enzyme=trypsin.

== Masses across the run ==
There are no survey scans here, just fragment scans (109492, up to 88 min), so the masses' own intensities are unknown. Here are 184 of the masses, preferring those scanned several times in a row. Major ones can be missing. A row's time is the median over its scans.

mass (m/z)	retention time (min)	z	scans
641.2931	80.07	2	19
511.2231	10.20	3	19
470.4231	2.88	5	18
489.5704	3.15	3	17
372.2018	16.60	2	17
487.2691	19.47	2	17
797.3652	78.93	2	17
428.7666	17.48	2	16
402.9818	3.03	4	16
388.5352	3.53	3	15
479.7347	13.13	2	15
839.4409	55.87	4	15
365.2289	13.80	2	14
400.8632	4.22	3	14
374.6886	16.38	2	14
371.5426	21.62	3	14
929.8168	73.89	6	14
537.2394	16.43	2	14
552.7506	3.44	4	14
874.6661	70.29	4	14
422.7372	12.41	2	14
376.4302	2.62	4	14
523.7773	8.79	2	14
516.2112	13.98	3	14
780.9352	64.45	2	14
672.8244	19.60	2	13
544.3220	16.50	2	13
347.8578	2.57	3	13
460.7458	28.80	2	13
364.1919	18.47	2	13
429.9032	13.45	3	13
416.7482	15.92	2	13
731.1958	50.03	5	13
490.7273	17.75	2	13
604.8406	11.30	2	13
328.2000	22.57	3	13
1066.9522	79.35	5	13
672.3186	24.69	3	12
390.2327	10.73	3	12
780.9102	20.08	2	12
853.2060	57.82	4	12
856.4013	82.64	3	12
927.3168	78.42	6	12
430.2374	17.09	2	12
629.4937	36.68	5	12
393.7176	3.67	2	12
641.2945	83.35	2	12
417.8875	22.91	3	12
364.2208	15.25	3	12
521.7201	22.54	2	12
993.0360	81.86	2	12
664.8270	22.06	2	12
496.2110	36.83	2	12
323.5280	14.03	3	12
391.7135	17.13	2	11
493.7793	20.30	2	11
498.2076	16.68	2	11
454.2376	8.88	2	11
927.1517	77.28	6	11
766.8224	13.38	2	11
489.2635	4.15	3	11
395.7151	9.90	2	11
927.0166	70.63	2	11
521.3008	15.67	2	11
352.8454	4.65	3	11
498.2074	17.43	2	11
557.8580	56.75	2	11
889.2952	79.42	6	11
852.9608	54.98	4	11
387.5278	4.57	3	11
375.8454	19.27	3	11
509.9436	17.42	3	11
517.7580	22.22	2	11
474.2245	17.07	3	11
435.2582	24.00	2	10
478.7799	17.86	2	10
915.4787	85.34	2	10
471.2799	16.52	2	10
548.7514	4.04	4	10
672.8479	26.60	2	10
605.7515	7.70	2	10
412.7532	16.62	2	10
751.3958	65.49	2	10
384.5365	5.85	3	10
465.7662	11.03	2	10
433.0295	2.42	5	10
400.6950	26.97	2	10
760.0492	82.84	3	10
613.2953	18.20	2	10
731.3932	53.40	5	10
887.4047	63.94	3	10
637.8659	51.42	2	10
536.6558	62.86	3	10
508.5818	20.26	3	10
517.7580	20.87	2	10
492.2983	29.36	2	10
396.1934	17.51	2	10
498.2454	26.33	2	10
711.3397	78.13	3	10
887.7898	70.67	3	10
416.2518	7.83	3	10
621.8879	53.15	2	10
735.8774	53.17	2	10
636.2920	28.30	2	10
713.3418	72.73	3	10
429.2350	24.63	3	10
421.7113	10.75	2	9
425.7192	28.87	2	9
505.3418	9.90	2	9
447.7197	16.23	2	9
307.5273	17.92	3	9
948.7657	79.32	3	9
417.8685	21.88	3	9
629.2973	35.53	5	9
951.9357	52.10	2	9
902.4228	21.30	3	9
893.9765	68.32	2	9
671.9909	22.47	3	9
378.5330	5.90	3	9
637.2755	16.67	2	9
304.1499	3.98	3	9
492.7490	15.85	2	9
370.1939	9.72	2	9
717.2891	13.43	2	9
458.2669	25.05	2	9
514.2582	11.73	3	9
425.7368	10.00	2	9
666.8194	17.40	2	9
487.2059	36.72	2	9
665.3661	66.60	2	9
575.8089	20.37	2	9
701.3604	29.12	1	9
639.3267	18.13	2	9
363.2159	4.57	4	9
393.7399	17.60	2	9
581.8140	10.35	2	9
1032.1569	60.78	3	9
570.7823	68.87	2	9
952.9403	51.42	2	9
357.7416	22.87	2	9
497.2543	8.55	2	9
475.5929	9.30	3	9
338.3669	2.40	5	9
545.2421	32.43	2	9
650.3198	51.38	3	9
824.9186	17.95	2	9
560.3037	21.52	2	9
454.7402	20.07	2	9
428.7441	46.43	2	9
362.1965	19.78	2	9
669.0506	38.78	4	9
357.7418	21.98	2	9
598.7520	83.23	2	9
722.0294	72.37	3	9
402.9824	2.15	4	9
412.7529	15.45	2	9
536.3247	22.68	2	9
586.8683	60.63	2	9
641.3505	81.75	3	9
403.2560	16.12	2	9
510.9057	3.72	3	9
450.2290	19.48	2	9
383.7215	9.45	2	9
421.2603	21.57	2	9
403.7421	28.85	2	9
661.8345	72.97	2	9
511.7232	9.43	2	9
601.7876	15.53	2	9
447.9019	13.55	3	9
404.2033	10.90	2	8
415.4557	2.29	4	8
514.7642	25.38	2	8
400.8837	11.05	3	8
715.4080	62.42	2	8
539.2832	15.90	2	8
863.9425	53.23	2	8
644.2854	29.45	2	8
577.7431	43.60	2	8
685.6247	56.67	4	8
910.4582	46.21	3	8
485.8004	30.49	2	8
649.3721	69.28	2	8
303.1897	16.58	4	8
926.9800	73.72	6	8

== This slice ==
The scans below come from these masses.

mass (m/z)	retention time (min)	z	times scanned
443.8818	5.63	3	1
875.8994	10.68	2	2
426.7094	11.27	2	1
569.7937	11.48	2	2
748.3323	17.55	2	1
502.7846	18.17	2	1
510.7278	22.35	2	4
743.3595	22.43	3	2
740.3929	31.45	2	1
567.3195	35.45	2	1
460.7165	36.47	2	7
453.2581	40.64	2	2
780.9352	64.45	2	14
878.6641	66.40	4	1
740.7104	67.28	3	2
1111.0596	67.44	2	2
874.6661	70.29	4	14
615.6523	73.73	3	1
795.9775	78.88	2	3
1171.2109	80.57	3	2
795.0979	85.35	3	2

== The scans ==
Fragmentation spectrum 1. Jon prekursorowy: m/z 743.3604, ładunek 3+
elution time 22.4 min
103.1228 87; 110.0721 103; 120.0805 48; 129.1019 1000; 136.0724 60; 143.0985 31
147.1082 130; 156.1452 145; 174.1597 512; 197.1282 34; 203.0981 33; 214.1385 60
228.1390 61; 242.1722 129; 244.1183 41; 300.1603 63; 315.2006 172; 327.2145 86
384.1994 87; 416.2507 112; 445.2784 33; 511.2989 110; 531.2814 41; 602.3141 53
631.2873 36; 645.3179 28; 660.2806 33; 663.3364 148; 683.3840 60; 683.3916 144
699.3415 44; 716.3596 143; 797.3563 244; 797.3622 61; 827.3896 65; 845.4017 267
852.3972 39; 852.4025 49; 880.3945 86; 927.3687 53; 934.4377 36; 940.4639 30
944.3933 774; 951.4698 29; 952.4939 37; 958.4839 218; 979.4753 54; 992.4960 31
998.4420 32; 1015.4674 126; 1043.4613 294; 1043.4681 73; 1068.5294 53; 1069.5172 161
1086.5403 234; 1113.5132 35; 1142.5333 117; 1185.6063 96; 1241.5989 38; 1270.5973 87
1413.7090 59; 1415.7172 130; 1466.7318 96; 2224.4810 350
Matched peaks:
y1-18: 129.1019
b8: 944.3933
b9: 1043.4613
y8: 845.4017
b7: 797.3563
y10: 1086.5403
y9: 958.4839
y3: 315.2006
y10-17: 1069.5172
y7: 716.3596
a9: 1015.4674
b10: 1142.5333
y4: 416.2507
Imm-H: 110.0721
y11: 1185.6063
b11: 1270.5973
b3: 384.1994
b8-64: 880.3945
y8-18: 827.3896
y13-18: 1413.7090
b8-17: 927.3687
y6: 602.3141
y10-18: 1068.5294
Imm-F: 120.0805
y5: 531.2814
y9-18: 940.4639
Top candidate: VFHPSDNM[Oxidation]VVQIENADTPAK [99%]

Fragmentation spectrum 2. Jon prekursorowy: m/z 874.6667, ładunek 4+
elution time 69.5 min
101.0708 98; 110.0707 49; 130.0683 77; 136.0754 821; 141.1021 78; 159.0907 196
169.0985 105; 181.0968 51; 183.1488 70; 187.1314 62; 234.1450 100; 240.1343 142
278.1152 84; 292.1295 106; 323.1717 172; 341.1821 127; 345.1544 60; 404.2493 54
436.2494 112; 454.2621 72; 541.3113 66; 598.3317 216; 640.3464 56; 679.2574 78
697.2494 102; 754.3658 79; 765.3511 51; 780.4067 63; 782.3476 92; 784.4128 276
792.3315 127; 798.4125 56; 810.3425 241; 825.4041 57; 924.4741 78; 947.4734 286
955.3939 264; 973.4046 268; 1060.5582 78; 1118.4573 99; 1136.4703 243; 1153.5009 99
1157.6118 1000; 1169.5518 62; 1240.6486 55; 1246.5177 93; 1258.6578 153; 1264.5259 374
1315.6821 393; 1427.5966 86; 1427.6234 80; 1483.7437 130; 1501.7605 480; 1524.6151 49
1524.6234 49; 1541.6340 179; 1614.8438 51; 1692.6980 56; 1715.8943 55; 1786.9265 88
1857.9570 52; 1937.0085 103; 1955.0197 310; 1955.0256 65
Matched peaks:
y10: 1157.6118
Imm-Y: 136.0754
y13: 1501.7605
y12: 1315.6821
b9: 1264.5259
y18: 1955.0197
y8: 947.4734
y7: 784.4128
b7: 973.4046
b7-18: 955.3939
b8: 1136.4703
b6: 810.3425
y6: 598.3317
Imm-W: 159.0907
b11: 1541.6340
y11: 1258.6578
int. PAA: 240.1343
y13-18: 1483.7437
int. PAAT: 341.1821
b6-18: 792.3315
int. YQ: 292.1295
int. PA: 169.0985
y18-18: 1937.0085
y2: 234.1450
b8-18: 1118.4573
Imm-Q: 101.0708
b9-18: 1246.5177
a6: 782.3476
y16: 1786.9265
b10: 1427.5966
int. YN: 278.1152
int. PLYWGH: 754.3658
int. PA-28: 141.1021
y9: 1060.5582
y5: 541.3113
int. WGT: 345.1544
b13-17: 1692.6980
int. PAATIW: 640.3464
y11-18: 1240.6486
y15: 1715.8943
y4: 404.2493
y17: 1857.9570
y14: 1614.8438
b11-17: 1524.6151
Imm-H: 110.0707
Top candidate: EEDWHLYYQYNPAATIWGTPLYWGHAVSK [99%]

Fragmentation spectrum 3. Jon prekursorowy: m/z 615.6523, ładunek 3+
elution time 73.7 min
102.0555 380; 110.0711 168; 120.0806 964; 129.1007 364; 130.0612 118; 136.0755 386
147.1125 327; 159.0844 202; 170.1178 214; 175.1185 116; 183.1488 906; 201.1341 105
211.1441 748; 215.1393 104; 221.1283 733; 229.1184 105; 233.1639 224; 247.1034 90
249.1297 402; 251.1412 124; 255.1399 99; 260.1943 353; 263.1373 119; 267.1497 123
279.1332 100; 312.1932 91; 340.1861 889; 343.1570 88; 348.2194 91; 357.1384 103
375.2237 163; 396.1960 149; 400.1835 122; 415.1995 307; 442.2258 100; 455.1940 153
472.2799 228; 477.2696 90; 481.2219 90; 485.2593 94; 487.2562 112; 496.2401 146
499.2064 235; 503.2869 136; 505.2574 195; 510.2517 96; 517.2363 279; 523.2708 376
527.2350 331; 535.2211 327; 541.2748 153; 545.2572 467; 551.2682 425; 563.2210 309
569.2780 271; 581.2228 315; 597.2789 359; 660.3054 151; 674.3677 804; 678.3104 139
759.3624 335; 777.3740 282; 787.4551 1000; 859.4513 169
Matched peaks: -
Top candidate: no confident match

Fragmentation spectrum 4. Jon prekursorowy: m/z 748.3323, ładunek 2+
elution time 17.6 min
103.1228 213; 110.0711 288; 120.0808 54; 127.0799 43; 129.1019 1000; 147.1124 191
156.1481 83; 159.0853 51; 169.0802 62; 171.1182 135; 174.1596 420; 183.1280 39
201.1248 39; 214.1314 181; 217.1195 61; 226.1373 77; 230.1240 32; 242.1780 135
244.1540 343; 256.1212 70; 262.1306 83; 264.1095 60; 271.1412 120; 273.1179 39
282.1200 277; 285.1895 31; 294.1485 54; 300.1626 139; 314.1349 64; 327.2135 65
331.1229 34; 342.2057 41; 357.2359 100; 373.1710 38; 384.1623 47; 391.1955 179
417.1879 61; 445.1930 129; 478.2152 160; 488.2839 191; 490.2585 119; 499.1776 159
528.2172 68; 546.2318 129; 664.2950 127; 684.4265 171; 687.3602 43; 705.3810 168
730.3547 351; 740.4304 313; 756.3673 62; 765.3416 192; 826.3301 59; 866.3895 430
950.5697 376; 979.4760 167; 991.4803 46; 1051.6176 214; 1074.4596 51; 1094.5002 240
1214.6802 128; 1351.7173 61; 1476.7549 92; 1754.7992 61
Matched peaks:
y1-18: 129.1019
y7: 866.3895
y9: 1094.5002
y6: 765.3416
y1: 147.1124
y8: 979.4760
y4: 478.2152
b5-18: 499.1776
y5: 664.2950
y3-18: 373.1710
Top candidate: EGSQDITTWSEDK [99%]

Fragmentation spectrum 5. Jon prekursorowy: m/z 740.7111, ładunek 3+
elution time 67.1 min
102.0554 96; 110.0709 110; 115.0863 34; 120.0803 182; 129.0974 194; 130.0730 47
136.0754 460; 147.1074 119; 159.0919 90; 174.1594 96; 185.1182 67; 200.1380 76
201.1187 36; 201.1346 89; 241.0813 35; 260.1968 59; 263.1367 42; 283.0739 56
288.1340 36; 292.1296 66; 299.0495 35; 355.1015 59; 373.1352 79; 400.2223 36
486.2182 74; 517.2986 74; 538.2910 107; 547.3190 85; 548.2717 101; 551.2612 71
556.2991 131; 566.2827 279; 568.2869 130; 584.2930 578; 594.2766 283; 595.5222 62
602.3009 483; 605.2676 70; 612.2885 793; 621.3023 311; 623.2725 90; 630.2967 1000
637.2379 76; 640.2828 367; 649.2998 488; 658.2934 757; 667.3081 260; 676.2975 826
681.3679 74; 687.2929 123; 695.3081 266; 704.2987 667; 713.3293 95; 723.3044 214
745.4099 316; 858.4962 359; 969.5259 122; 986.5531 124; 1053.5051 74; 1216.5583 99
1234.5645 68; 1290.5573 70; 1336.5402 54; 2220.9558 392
Matched peaks:
Imm-Y: 136.0754
y7: 858.4962
y6: 745.4099
b5-18: 568.2869
y8: 986.5531
y8-17: 969.5259
b10-18: 1216.5583
Imm-E: 102.0554
Imm-W: 159.0919
a2: 200.1380
b9-18: 1053.5051
y4: 517.2986
b6-18: 681.3679
b10: 1234.5645
y2: 260.1968
b4: 400.2223
Top candidate: QVATWIEENYQLLDEQIK [90%]

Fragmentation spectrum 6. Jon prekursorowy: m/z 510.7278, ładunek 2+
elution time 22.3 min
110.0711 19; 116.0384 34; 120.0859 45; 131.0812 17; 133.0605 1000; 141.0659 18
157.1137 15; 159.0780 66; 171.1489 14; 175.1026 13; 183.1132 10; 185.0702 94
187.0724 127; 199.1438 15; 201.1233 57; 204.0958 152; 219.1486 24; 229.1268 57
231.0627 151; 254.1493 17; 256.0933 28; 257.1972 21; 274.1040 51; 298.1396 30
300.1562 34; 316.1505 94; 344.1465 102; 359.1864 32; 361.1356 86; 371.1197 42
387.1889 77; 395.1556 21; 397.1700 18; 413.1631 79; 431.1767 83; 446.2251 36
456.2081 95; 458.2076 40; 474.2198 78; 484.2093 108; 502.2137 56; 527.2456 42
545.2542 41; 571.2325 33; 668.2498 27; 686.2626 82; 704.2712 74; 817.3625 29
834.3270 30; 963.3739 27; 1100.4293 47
Matched peaks:
y1: 133.0605
y2: 204.0958
b2: 231.0627
y2-17: 187.0724
b5-18: 484.2093
b3: 344.1465
a3: 316.1505
int. SASD: 361.1356
b4: 431.1767
b7-18: 686.2626
b4-18: 413.1631
a5: 474.2198
int. DLSA: 387.1889
b7: 704.2712
int. SA: 159.0780
int. LS: 201.1233
b5: 502.2137
int. ASD: 274.1040
y3-17: 300.1562
b6-18: 571.2325
b8: 817.3625
int. ASD-18: 256.0933
int. SA-18: 141.0659
int. SA-28: 131.0812
int. LS-18: 183.1132
Top candidate: DDLSASDLAN [99%]

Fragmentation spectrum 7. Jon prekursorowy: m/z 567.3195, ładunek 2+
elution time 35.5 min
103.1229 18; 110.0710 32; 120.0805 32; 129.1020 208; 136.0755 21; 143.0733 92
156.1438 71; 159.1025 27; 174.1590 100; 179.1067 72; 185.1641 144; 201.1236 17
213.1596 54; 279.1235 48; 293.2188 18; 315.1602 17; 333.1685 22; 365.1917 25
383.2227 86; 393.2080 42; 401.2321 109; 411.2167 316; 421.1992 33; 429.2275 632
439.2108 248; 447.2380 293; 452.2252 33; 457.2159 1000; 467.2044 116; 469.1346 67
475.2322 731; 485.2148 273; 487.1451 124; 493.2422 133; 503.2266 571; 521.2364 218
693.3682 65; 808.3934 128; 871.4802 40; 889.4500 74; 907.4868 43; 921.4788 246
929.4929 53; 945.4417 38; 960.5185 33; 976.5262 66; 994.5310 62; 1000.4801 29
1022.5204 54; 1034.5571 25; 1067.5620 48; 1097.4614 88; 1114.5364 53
Matched peaks:
y7: 921.4788
a2: 185.1641
y6: 808.3934
y5: 693.3682
b2: 213.1596
y3: 452.2252
y8: 1034.5571
Imm-Y: 136.0755
Top candidate: VILDQLYNR [90%]

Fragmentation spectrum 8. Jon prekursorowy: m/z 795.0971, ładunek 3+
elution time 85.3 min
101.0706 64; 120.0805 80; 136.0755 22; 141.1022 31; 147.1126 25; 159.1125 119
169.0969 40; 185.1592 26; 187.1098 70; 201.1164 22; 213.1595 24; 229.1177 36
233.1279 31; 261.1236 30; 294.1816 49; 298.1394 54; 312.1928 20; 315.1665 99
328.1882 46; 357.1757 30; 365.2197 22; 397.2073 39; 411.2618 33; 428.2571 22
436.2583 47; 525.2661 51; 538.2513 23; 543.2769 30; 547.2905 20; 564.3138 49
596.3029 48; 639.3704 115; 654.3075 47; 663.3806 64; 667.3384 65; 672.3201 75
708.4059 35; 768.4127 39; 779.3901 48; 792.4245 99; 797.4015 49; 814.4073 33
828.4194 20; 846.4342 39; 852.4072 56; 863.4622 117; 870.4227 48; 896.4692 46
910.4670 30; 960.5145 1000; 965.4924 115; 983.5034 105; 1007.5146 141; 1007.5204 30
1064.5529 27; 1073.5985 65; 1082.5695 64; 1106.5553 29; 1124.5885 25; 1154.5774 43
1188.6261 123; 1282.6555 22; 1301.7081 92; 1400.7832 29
Matched peaks:
y9: 960.5145
y11: 1188.6261
a2: 159.1125
y8: 863.4622
b9-18: 965.4924
int. PTLVLD: 639.3704
b9: 983.5034
b3: 315.1665
y7: 792.4245
y12: 1301.7081
Imm-F: 120.0805
b6: 672.3201
b2: 187.1098
y10: 1073.5985
Imm-Q: 101.0706
y6: 663.3806
b10: 1082.5695
b8-18: 852.4072
b3-17: 298.1394
b5-18: 525.2661
y2: 294.1816
y5: 564.3138
int. PAEVQA: 596.3029
b8: 870.4227
b6-18: 654.3075
y4: 436.2583
int. VLD: 328.1882
b2-18: 169.0969
int. DLPA: 397.2073
y8-17: 846.4342
int. LD: 229.1177
int. PTLV: 411.2618
int. QLD: 357.1757
b5: 543.2769
y13: 1400.7832
b10-18: 1064.5529
y1: 147.1126
int. LV: 213.1595
y3: 365.2197
int. PTL: 312.1928
y5-17: 547.2905
Top candidate: SVQLDEPTLVLDLPAEVQAAFK [99%]

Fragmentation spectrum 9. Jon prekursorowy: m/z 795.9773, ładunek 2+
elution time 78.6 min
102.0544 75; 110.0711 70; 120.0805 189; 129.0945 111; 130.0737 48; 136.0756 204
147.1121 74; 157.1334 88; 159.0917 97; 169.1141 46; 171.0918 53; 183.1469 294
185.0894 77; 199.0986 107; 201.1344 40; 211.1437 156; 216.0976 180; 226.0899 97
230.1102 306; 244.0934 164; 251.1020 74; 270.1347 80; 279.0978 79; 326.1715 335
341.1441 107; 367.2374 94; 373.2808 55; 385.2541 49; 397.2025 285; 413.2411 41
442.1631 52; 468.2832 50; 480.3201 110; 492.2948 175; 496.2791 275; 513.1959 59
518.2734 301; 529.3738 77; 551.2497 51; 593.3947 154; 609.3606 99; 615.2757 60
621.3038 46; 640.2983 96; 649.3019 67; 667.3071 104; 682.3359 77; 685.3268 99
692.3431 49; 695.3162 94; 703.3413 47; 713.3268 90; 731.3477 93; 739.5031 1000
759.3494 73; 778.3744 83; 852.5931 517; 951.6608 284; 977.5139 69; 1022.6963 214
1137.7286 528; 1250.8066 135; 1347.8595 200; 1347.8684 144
Matched peaks:
y7: 739.5031
y11: 1137.7286
y8: 852.5931
int. PLD: 326.1715
y9: 951.6608
int. PLDAV: 496.2791
y10: 1022.6963
y13: 1347.8595
a2: 216.0976
b2: 244.0934
y12: 1250.8066
int. PIGVL: 480.3201
b3: 341.1441
int. PLDAVI: 609.3606
b6: 640.2983
y5: 529.3738
Imm-E: 102.0544
y1: 147.1121
y3: 373.2808
b5-18: 551.2497
Top candidate: NEPLDAVIPIGVLIK [99%]

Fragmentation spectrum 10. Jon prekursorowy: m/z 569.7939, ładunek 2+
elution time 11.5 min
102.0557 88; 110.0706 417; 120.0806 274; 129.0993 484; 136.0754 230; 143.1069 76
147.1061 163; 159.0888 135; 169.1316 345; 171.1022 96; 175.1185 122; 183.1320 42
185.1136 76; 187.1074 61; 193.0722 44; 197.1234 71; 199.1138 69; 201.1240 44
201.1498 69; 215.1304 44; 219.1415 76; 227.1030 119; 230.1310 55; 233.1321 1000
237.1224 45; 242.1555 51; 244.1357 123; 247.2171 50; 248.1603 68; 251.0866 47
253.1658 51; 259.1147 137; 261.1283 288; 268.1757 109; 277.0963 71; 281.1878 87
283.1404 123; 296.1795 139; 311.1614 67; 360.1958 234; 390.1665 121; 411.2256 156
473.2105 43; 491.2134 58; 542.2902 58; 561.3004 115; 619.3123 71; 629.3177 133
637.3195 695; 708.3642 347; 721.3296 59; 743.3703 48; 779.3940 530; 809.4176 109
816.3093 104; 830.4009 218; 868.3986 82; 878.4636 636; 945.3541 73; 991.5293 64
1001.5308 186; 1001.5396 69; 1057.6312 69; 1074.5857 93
Matched peaks:
a2: 233.1321
y5: 637.3195
y8: 878.4636
y7: 779.3940
y6: 708.3642
b2: 261.1283
b3: 360.1958
Imm-Y: 136.0754
y3: 411.2256
int. PEY: 390.1665
int. PE: 227.1030
Imm-E: 102.0557
y5-18: 619.3123
y2: 248.1603
int. PEYT: 491.2134
Top candidate: M[Oxidation]IVAAPEYTK [99%]

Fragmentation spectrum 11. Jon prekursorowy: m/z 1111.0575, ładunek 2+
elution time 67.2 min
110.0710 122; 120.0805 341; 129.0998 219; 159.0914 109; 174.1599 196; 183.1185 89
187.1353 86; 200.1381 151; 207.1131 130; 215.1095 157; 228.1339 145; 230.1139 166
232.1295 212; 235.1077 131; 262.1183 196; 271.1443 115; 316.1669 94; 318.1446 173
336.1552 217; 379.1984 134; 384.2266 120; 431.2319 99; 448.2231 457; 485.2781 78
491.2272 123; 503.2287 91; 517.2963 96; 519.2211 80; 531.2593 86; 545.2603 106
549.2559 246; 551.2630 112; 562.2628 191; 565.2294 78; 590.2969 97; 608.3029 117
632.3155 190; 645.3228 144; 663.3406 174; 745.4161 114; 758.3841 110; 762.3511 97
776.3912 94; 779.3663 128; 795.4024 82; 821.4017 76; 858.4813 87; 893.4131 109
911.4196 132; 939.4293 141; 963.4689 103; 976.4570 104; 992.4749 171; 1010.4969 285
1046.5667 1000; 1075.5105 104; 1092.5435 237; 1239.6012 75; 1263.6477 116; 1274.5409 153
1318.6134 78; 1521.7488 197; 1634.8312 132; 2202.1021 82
Matched peaks:
y12: 1521.7488
y5: 632.3155
a2: 200.1381
b2: 228.1339
y13: 1634.8312
y10: 1263.6477
y6: 745.4161
Imm-W: 159.0914
y4: 517.2963
y7: 858.4813
Top candidate: QVATWIEENYQLLDEQIK selected as M+1 [65%]; or Q[Deamidated]VATWIEENYQLLDEQIK [25%]
Deamidation and a 13C precursor both add about 1 Da.

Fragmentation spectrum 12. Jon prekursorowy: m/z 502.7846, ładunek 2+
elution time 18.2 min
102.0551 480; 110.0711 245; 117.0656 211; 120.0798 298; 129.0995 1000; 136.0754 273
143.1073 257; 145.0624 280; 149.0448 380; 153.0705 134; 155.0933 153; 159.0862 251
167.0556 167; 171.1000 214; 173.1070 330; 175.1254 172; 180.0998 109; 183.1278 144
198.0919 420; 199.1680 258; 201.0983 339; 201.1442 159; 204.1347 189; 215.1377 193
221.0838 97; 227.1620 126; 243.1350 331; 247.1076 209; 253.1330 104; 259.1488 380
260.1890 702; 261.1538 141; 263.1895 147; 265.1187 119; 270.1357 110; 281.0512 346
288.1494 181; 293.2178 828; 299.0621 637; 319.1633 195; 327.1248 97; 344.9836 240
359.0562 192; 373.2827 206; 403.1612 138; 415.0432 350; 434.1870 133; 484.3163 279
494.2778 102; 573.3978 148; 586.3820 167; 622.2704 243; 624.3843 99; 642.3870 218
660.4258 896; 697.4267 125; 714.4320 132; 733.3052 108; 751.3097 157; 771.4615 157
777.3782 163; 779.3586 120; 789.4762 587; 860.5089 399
Matched peaks:
y6: 660.4258
y7: 789.4762
Imm-E: 102.0551
y8: 860.5089
b2: 145.0624
a2: 117.0656
y3: 373.2827
y7-18: 771.4615
y5: 573.3978
prec-17^2+: 494.2778
b4-18: 327.1248
Top candidate: GSAESSILLK [99%]

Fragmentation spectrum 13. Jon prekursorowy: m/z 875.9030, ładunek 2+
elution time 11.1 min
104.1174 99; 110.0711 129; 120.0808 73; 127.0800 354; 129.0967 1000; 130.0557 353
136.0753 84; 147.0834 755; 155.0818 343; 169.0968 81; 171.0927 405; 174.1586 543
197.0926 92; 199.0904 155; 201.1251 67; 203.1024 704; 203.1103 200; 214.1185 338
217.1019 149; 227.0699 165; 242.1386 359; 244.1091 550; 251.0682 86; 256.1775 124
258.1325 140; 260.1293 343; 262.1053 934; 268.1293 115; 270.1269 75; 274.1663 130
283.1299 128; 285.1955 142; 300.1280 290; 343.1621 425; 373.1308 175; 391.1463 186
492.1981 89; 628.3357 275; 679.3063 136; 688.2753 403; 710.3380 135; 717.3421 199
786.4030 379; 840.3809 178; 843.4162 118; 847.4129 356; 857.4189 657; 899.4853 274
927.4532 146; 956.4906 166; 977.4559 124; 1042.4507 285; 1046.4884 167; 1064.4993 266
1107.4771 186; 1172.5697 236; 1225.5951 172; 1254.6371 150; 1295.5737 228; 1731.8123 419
Matched peaks:
y2: 262.1053
b3: 343.1621
b7: 786.4030
b2: 214.1185
b8: 899.4853
b11: 1172.5697
y12: 1295.5737
y3: 391.1463
y3-18: 373.1308
b9: 956.4906
b2-17: 197.0926
y4: 492.1981
Top candidate: VNELSKDIGSESTEDQ [99%]

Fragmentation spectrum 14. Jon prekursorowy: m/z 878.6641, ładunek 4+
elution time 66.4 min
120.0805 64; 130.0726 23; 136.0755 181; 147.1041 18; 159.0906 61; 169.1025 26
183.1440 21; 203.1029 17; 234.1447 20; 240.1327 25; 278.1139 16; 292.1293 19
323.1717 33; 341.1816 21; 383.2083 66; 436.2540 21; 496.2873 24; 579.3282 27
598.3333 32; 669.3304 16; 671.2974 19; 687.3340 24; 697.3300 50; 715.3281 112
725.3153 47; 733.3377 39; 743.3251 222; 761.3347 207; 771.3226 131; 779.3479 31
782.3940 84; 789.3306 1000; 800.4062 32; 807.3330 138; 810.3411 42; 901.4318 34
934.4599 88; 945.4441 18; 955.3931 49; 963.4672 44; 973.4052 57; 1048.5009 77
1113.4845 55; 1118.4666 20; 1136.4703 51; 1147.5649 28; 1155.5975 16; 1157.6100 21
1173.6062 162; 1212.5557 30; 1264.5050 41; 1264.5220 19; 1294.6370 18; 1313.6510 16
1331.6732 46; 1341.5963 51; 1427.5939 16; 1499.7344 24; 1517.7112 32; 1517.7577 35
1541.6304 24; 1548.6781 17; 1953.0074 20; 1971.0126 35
Matched peaks:
Imm-Y: 136.0755
y10: 1173.6062
b11^2+: 771.3226
y7-18: 782.3940
Imm-W: 159.0906
b7: 973.4052
b8: 1136.4703
b7-18: 955.3931
y12: 1331.6732
y8: 963.4672
b6: 810.3411
y18: 1971.0126
y13: 1517.7577
y23^3+: 901.4318
y6: 598.3333
y7: 800.4062
int. PAA: 240.1327
b11: 1541.6304
y13-18: 1499.7344
int. PAAT: 341.1816
y2: 234.1447
y18-18: 1953.0074
b8-18: 1118.4666
b9: 1264.5220
y10-18: 1155.5975
b10: 1427.5939
y12-18: 1313.6510
Top candidate: EEDWHLYYQYNPAATIWGTPLYW[Oxidation]GHAVSK [40%]

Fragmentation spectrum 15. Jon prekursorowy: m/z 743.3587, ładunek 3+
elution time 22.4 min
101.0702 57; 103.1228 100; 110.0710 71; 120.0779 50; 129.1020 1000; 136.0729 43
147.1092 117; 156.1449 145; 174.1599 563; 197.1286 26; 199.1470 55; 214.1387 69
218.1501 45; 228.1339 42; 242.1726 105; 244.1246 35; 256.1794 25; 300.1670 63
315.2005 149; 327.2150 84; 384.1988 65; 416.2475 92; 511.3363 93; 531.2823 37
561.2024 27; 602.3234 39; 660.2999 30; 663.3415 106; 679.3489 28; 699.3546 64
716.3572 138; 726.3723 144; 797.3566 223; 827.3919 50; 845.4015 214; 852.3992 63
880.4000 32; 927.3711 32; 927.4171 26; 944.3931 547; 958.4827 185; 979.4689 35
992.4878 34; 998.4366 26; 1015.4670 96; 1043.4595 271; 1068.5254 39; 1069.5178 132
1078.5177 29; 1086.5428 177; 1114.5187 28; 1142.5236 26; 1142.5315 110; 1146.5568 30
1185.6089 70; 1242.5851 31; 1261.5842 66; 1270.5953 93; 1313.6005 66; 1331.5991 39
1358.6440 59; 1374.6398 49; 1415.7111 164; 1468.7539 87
Same precursor as scan 1 and at about the same time. Recurring here: scan 1's y3, y4, y5, y7, y8, y9, y10 and y11.
Matched peaks:
y1-18: 129.1020
b8: 944.3931
b9: 1043.4595
b7: 797.3566
y8: 845.4015
y9: 958.4827
y10: 1086.5428
y3: 315.2005
y7: 716.3572
y10-17: 1069.5178
b10: 1142.5315
a9: 1015.4670
b11: 1270.5953
y4: 416.2475
Imm-H: 110.0710
y11: 1185.6089
b3: 384.1988
Imm-Q: 101.0702
y8-18: 827.3919
y2: 218.1501
int. VQ: 228.1339
y10-18: 1068.5254
y5: 531.2823
b9-64: 979.4689
b8-64: 880.4000
b8-17: 927.3711
a11: 1242.5851
Top candidate: VFHPSDNM[Oxidation]VVQIENADTPAK [99%]

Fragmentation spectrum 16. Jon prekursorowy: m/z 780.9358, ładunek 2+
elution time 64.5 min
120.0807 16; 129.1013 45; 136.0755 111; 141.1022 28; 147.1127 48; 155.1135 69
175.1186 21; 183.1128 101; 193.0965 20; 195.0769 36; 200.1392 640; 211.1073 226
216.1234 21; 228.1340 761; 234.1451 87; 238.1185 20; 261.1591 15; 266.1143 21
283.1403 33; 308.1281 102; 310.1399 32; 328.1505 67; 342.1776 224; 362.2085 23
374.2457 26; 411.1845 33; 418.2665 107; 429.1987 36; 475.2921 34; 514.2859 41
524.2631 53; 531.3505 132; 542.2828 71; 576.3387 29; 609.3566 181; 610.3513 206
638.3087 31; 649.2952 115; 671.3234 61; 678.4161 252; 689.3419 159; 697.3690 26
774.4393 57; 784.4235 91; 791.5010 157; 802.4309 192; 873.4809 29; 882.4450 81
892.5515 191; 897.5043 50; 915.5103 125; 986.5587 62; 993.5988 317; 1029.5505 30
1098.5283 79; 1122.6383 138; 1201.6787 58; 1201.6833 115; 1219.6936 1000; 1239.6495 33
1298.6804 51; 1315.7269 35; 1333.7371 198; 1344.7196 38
Matched peaks:
y11: 1219.6936
b2: 228.1340
a2: 200.1392
y9: 993.5988
y6: 678.4161
b2-17: 211.1073
b3: 342.1776
y11^2+: 610.3513
y12: 1333.7371
y8: 892.5515
y7: 791.5010
y10: 1122.6383
y5: 531.3505
y11-18: 1201.6833
y4: 418.2665
y2: 234.1451
int. PETTL: 542.2828
int. PET: 328.1505
y1: 147.1127
y1-18: 129.1013
int. PETT: 429.1987
y12-18: 1315.7269
int. TLFL: 475.2921
int. PET-18: 310.1399
int. LFL: 374.2457
int. TLF: 362.2085
Imm-F: 120.0807
int. LF: 261.1591
Top candidate: NLNPETTLFLIASK [99%]

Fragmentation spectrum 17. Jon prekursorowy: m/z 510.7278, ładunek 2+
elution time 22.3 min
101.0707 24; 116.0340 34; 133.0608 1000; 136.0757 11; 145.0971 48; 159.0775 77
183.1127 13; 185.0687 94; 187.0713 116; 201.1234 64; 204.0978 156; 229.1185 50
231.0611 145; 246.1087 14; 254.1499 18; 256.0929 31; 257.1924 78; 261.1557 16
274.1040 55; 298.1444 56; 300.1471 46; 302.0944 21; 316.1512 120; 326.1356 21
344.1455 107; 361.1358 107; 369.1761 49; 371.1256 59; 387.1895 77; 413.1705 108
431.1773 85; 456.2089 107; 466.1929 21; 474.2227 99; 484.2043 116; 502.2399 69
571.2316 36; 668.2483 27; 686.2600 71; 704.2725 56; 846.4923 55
The same precursor as scan 6 and at about the same time. Shared peaks include scan 6's b2, b3, b4, b7, y1 and y2.
Matched peaks:
y1: 133.0608
y2: 204.0978
b2: 231.0611
a3: 316.1512
y2-17: 187.0713
b5-18: 484.2043
b4-18: 413.1705
b3: 344.1455
int. SASD: 361.1358
b4: 431.1773
int. SA: 159.0775
int. DLSA: 387.1895
b7-18: 686.2600
int. LS: 201.1234
b7: 704.2725
int. ASD: 274.1040
int. DL: 229.1185
b6-18: 571.2316
y1-17: 116.0340
int. ASD-18: 256.0929
b3-18: 326.1356
int. SAS: 246.1087
int. LS-18: 183.1127
Top candidate: DDLSASDLAN [99%]

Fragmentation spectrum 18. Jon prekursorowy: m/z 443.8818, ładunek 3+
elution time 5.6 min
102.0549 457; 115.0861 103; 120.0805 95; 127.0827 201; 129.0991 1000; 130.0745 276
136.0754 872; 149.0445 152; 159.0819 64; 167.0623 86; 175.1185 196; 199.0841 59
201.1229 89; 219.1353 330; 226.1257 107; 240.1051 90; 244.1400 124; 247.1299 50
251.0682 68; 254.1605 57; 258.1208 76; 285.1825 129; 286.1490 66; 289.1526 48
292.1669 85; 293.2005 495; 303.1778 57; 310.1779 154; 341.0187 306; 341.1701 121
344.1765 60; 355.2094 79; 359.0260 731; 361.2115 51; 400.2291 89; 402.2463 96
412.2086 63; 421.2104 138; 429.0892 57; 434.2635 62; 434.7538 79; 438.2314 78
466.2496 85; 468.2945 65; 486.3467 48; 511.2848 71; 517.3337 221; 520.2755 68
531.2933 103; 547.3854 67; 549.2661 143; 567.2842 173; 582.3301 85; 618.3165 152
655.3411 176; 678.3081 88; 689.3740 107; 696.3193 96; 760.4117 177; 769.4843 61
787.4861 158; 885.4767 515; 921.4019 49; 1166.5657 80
Matched peaks:
Imm-Y: 136.0754
Imm-E: 102.0549
y4: 567.2842
y2: 310.1779
y4-18: 549.2661
y3-17: 421.2104
y5: 696.3193
y5-18: 678.3081
b2: 292.1669
y9: 1166.5657
y3: 438.2314
b4: 520.2755
y7-18: 921.4019
Top candidate: YKVENEEQYK [99%]

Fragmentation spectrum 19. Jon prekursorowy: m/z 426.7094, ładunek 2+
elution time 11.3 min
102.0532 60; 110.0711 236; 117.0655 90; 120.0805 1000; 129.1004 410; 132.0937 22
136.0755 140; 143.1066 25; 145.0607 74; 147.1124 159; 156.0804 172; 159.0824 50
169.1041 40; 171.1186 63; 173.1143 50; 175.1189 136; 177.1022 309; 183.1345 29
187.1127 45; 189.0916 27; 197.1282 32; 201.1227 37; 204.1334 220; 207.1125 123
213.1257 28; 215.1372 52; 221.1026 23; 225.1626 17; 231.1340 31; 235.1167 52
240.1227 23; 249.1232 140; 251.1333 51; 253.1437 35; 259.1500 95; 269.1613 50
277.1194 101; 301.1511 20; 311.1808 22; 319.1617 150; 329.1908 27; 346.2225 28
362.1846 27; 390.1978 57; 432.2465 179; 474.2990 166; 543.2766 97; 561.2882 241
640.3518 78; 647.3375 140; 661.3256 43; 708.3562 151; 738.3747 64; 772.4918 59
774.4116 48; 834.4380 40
Matched peaks:
Imm-F: 120.0805
y5: 561.2882
y2: 204.1334
y4: 432.2465
y1: 147.1124
y6: 708.3562
y3: 319.1617
int. FE-28: 249.1232
int. FE: 277.1194
y5-18: 543.2766
a2: 117.0655
b2: 145.0607
y3-18: 301.1511
Top candidate: GSFEIDGK [99%]

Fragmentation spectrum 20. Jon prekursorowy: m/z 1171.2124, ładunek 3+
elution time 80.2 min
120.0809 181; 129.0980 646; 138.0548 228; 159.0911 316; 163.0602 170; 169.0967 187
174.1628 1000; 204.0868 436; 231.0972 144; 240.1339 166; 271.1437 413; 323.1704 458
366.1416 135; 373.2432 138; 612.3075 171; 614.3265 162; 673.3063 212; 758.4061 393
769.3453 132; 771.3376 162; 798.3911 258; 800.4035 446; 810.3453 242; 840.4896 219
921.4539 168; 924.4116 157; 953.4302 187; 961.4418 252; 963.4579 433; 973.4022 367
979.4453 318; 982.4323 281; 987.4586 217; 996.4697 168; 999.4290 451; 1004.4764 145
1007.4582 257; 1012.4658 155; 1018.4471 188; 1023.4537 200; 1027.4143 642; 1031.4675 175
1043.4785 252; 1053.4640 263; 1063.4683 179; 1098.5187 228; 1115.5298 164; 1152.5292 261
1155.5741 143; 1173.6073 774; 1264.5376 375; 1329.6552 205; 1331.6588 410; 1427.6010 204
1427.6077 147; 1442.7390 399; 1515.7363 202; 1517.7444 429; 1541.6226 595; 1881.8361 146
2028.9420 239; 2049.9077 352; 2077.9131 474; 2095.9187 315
Matched peaks:
y10: 1173.6073
b11: 1541.6226
y7: 800.4035
y8: 963.4579
y13: 1517.7444
y12: 1331.6588
b9: 1264.5376
b7: 973.4022
Imm-W: 159.0911
b6: 810.3453
b10: 1427.6010
int. PAA: 240.1339
y6: 614.3265
b15: 1881.8361
a2: 231.0972
y10-18: 1155.5741
Top candidate: EEDWHLYYQYNPAATIWGTPLYWGH[Oxidation]AVSK [20%]; or EEDWHLYYQYNPAATIWGTPLYW[Oxidation]GHAVSK [5%]
The doubt is over which residue is modified.

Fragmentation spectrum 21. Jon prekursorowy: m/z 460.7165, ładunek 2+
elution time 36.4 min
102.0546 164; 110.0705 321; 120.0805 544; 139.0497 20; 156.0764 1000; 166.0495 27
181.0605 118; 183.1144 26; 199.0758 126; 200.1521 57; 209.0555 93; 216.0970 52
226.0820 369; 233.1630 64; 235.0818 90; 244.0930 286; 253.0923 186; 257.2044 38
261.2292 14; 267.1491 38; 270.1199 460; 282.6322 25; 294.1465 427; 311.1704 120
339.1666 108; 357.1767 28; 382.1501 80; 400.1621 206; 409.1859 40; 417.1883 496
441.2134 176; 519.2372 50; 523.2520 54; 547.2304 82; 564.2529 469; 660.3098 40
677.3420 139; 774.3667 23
Matched peaks:
y1: 156.0764
Imm-F: 120.0805
y3: 417.1883
y4: 564.2529
y2: 270.1199
b2-18: 226.0820
Imm-H: 110.0705
b2: 244.0930
y3-17: 400.1621
y2-17: 253.0923
a1: 102.0546
y5: 677.3420
b3-18: 339.1666
y4-17: 547.2304
a2: 216.0970
y5-17: 660.3098
int. FFN: 409.1859
b3: 357.1767
y4^2+: 282.6322
Top candidate: ENLFFNH [98%]

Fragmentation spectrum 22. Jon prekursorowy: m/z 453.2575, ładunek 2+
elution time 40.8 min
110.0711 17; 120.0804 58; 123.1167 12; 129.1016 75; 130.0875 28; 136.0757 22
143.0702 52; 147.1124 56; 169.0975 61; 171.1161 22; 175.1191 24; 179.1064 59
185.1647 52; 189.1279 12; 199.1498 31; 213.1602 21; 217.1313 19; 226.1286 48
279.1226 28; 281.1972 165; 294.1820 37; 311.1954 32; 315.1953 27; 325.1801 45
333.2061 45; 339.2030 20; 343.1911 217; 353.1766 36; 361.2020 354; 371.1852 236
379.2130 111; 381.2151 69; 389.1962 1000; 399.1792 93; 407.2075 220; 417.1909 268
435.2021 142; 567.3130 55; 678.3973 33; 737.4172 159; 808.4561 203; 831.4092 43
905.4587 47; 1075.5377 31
Matched peaks:
y8: 808.4561
y7: 737.4172
y1-18: 129.1016
y3: 381.2151
b2: 169.0975
Imm-F: 120.0804
y1: 147.1124
y5: 567.3130
y2: 294.1820
y1-17: 130.0875
b4: 339.2030
Top candidate: PAGLSVSFK [99%]

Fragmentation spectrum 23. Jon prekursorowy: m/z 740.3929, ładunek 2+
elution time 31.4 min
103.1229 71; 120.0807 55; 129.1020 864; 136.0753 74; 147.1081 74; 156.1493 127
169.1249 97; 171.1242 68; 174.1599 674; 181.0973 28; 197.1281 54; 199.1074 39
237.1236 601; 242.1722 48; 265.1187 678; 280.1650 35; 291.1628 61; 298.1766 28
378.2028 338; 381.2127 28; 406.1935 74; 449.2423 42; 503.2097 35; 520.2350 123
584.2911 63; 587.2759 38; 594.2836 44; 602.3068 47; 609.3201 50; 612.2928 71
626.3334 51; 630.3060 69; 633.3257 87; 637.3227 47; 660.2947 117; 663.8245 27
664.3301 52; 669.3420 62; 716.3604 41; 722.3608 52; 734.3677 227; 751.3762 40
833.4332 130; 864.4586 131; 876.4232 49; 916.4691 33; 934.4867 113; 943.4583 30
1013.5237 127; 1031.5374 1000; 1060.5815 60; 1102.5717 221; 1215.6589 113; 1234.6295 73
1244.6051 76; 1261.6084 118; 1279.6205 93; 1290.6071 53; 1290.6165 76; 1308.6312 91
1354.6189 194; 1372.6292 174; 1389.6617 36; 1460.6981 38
Matched peaks:
y10: 1031.5374
y1-18: 129.1020
b2: 265.1187
a2: 237.1236
b3: 378.2028
y7: 734.3677
y11: 1102.5717
y8: 833.4332
y10-18: 1013.5237
y5: 520.2350
y12: 1215.6589
y9: 934.4867
y6: 633.3257
Imm-Y: 136.0753
y4: 406.1935
y3: 291.1628
b4: 449.2423
y7-18: 716.3604
int. PT: 199.1074
y5-17: 503.2097
int. PTV-18: 280.1650
y9-18: 916.4691
int. PT-18: 181.0973
int. PTV: 298.1766
Top candidate: TYLAPTVTLNN[Deamidated]GSK [90%]

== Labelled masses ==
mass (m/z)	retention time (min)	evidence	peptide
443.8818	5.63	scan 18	YKVENEEQYK
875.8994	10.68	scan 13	VNELSKDIGSESTEDQ
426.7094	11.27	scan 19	GSFEIDGK
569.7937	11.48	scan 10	M[Oxidation]IVAAPEYTK
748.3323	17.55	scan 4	EGSQDITTWSEDK
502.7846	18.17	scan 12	GSAESSILLK
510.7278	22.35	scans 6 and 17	DDLSASDLAN
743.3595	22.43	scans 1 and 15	VFHPSDNM[Oxidation]VVQIENADTPAK
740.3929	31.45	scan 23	TYLAPTVTLNN[Deamidated]GSK
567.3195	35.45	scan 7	VILDQLYNR
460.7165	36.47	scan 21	ENLFFNH
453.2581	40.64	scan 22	PAGLSVSFK
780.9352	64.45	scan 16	NLNPETTLFLIASK
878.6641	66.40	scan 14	EEDWHLYYQYNPAATIWGTPLYW[Oxidation]GHAVSK (only a guess)
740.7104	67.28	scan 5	QVATWIEENYQLLDEQIK
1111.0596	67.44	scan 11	QVATWIEENYQLLDEQIK selected as M+1 (uncertain)
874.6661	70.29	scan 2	EEDWHLYYQYNPAATIWGTPLYWGHAVSK
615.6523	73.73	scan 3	unlabelled
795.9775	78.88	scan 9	NEPLDAVIPIGVLIK
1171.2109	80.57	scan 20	EEDWHLYYQYNPAATIWGTPLYWGH[Oxidation]AVSK (only a guess)
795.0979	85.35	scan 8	SVQLDEPTLVLDLPAEVQAAFK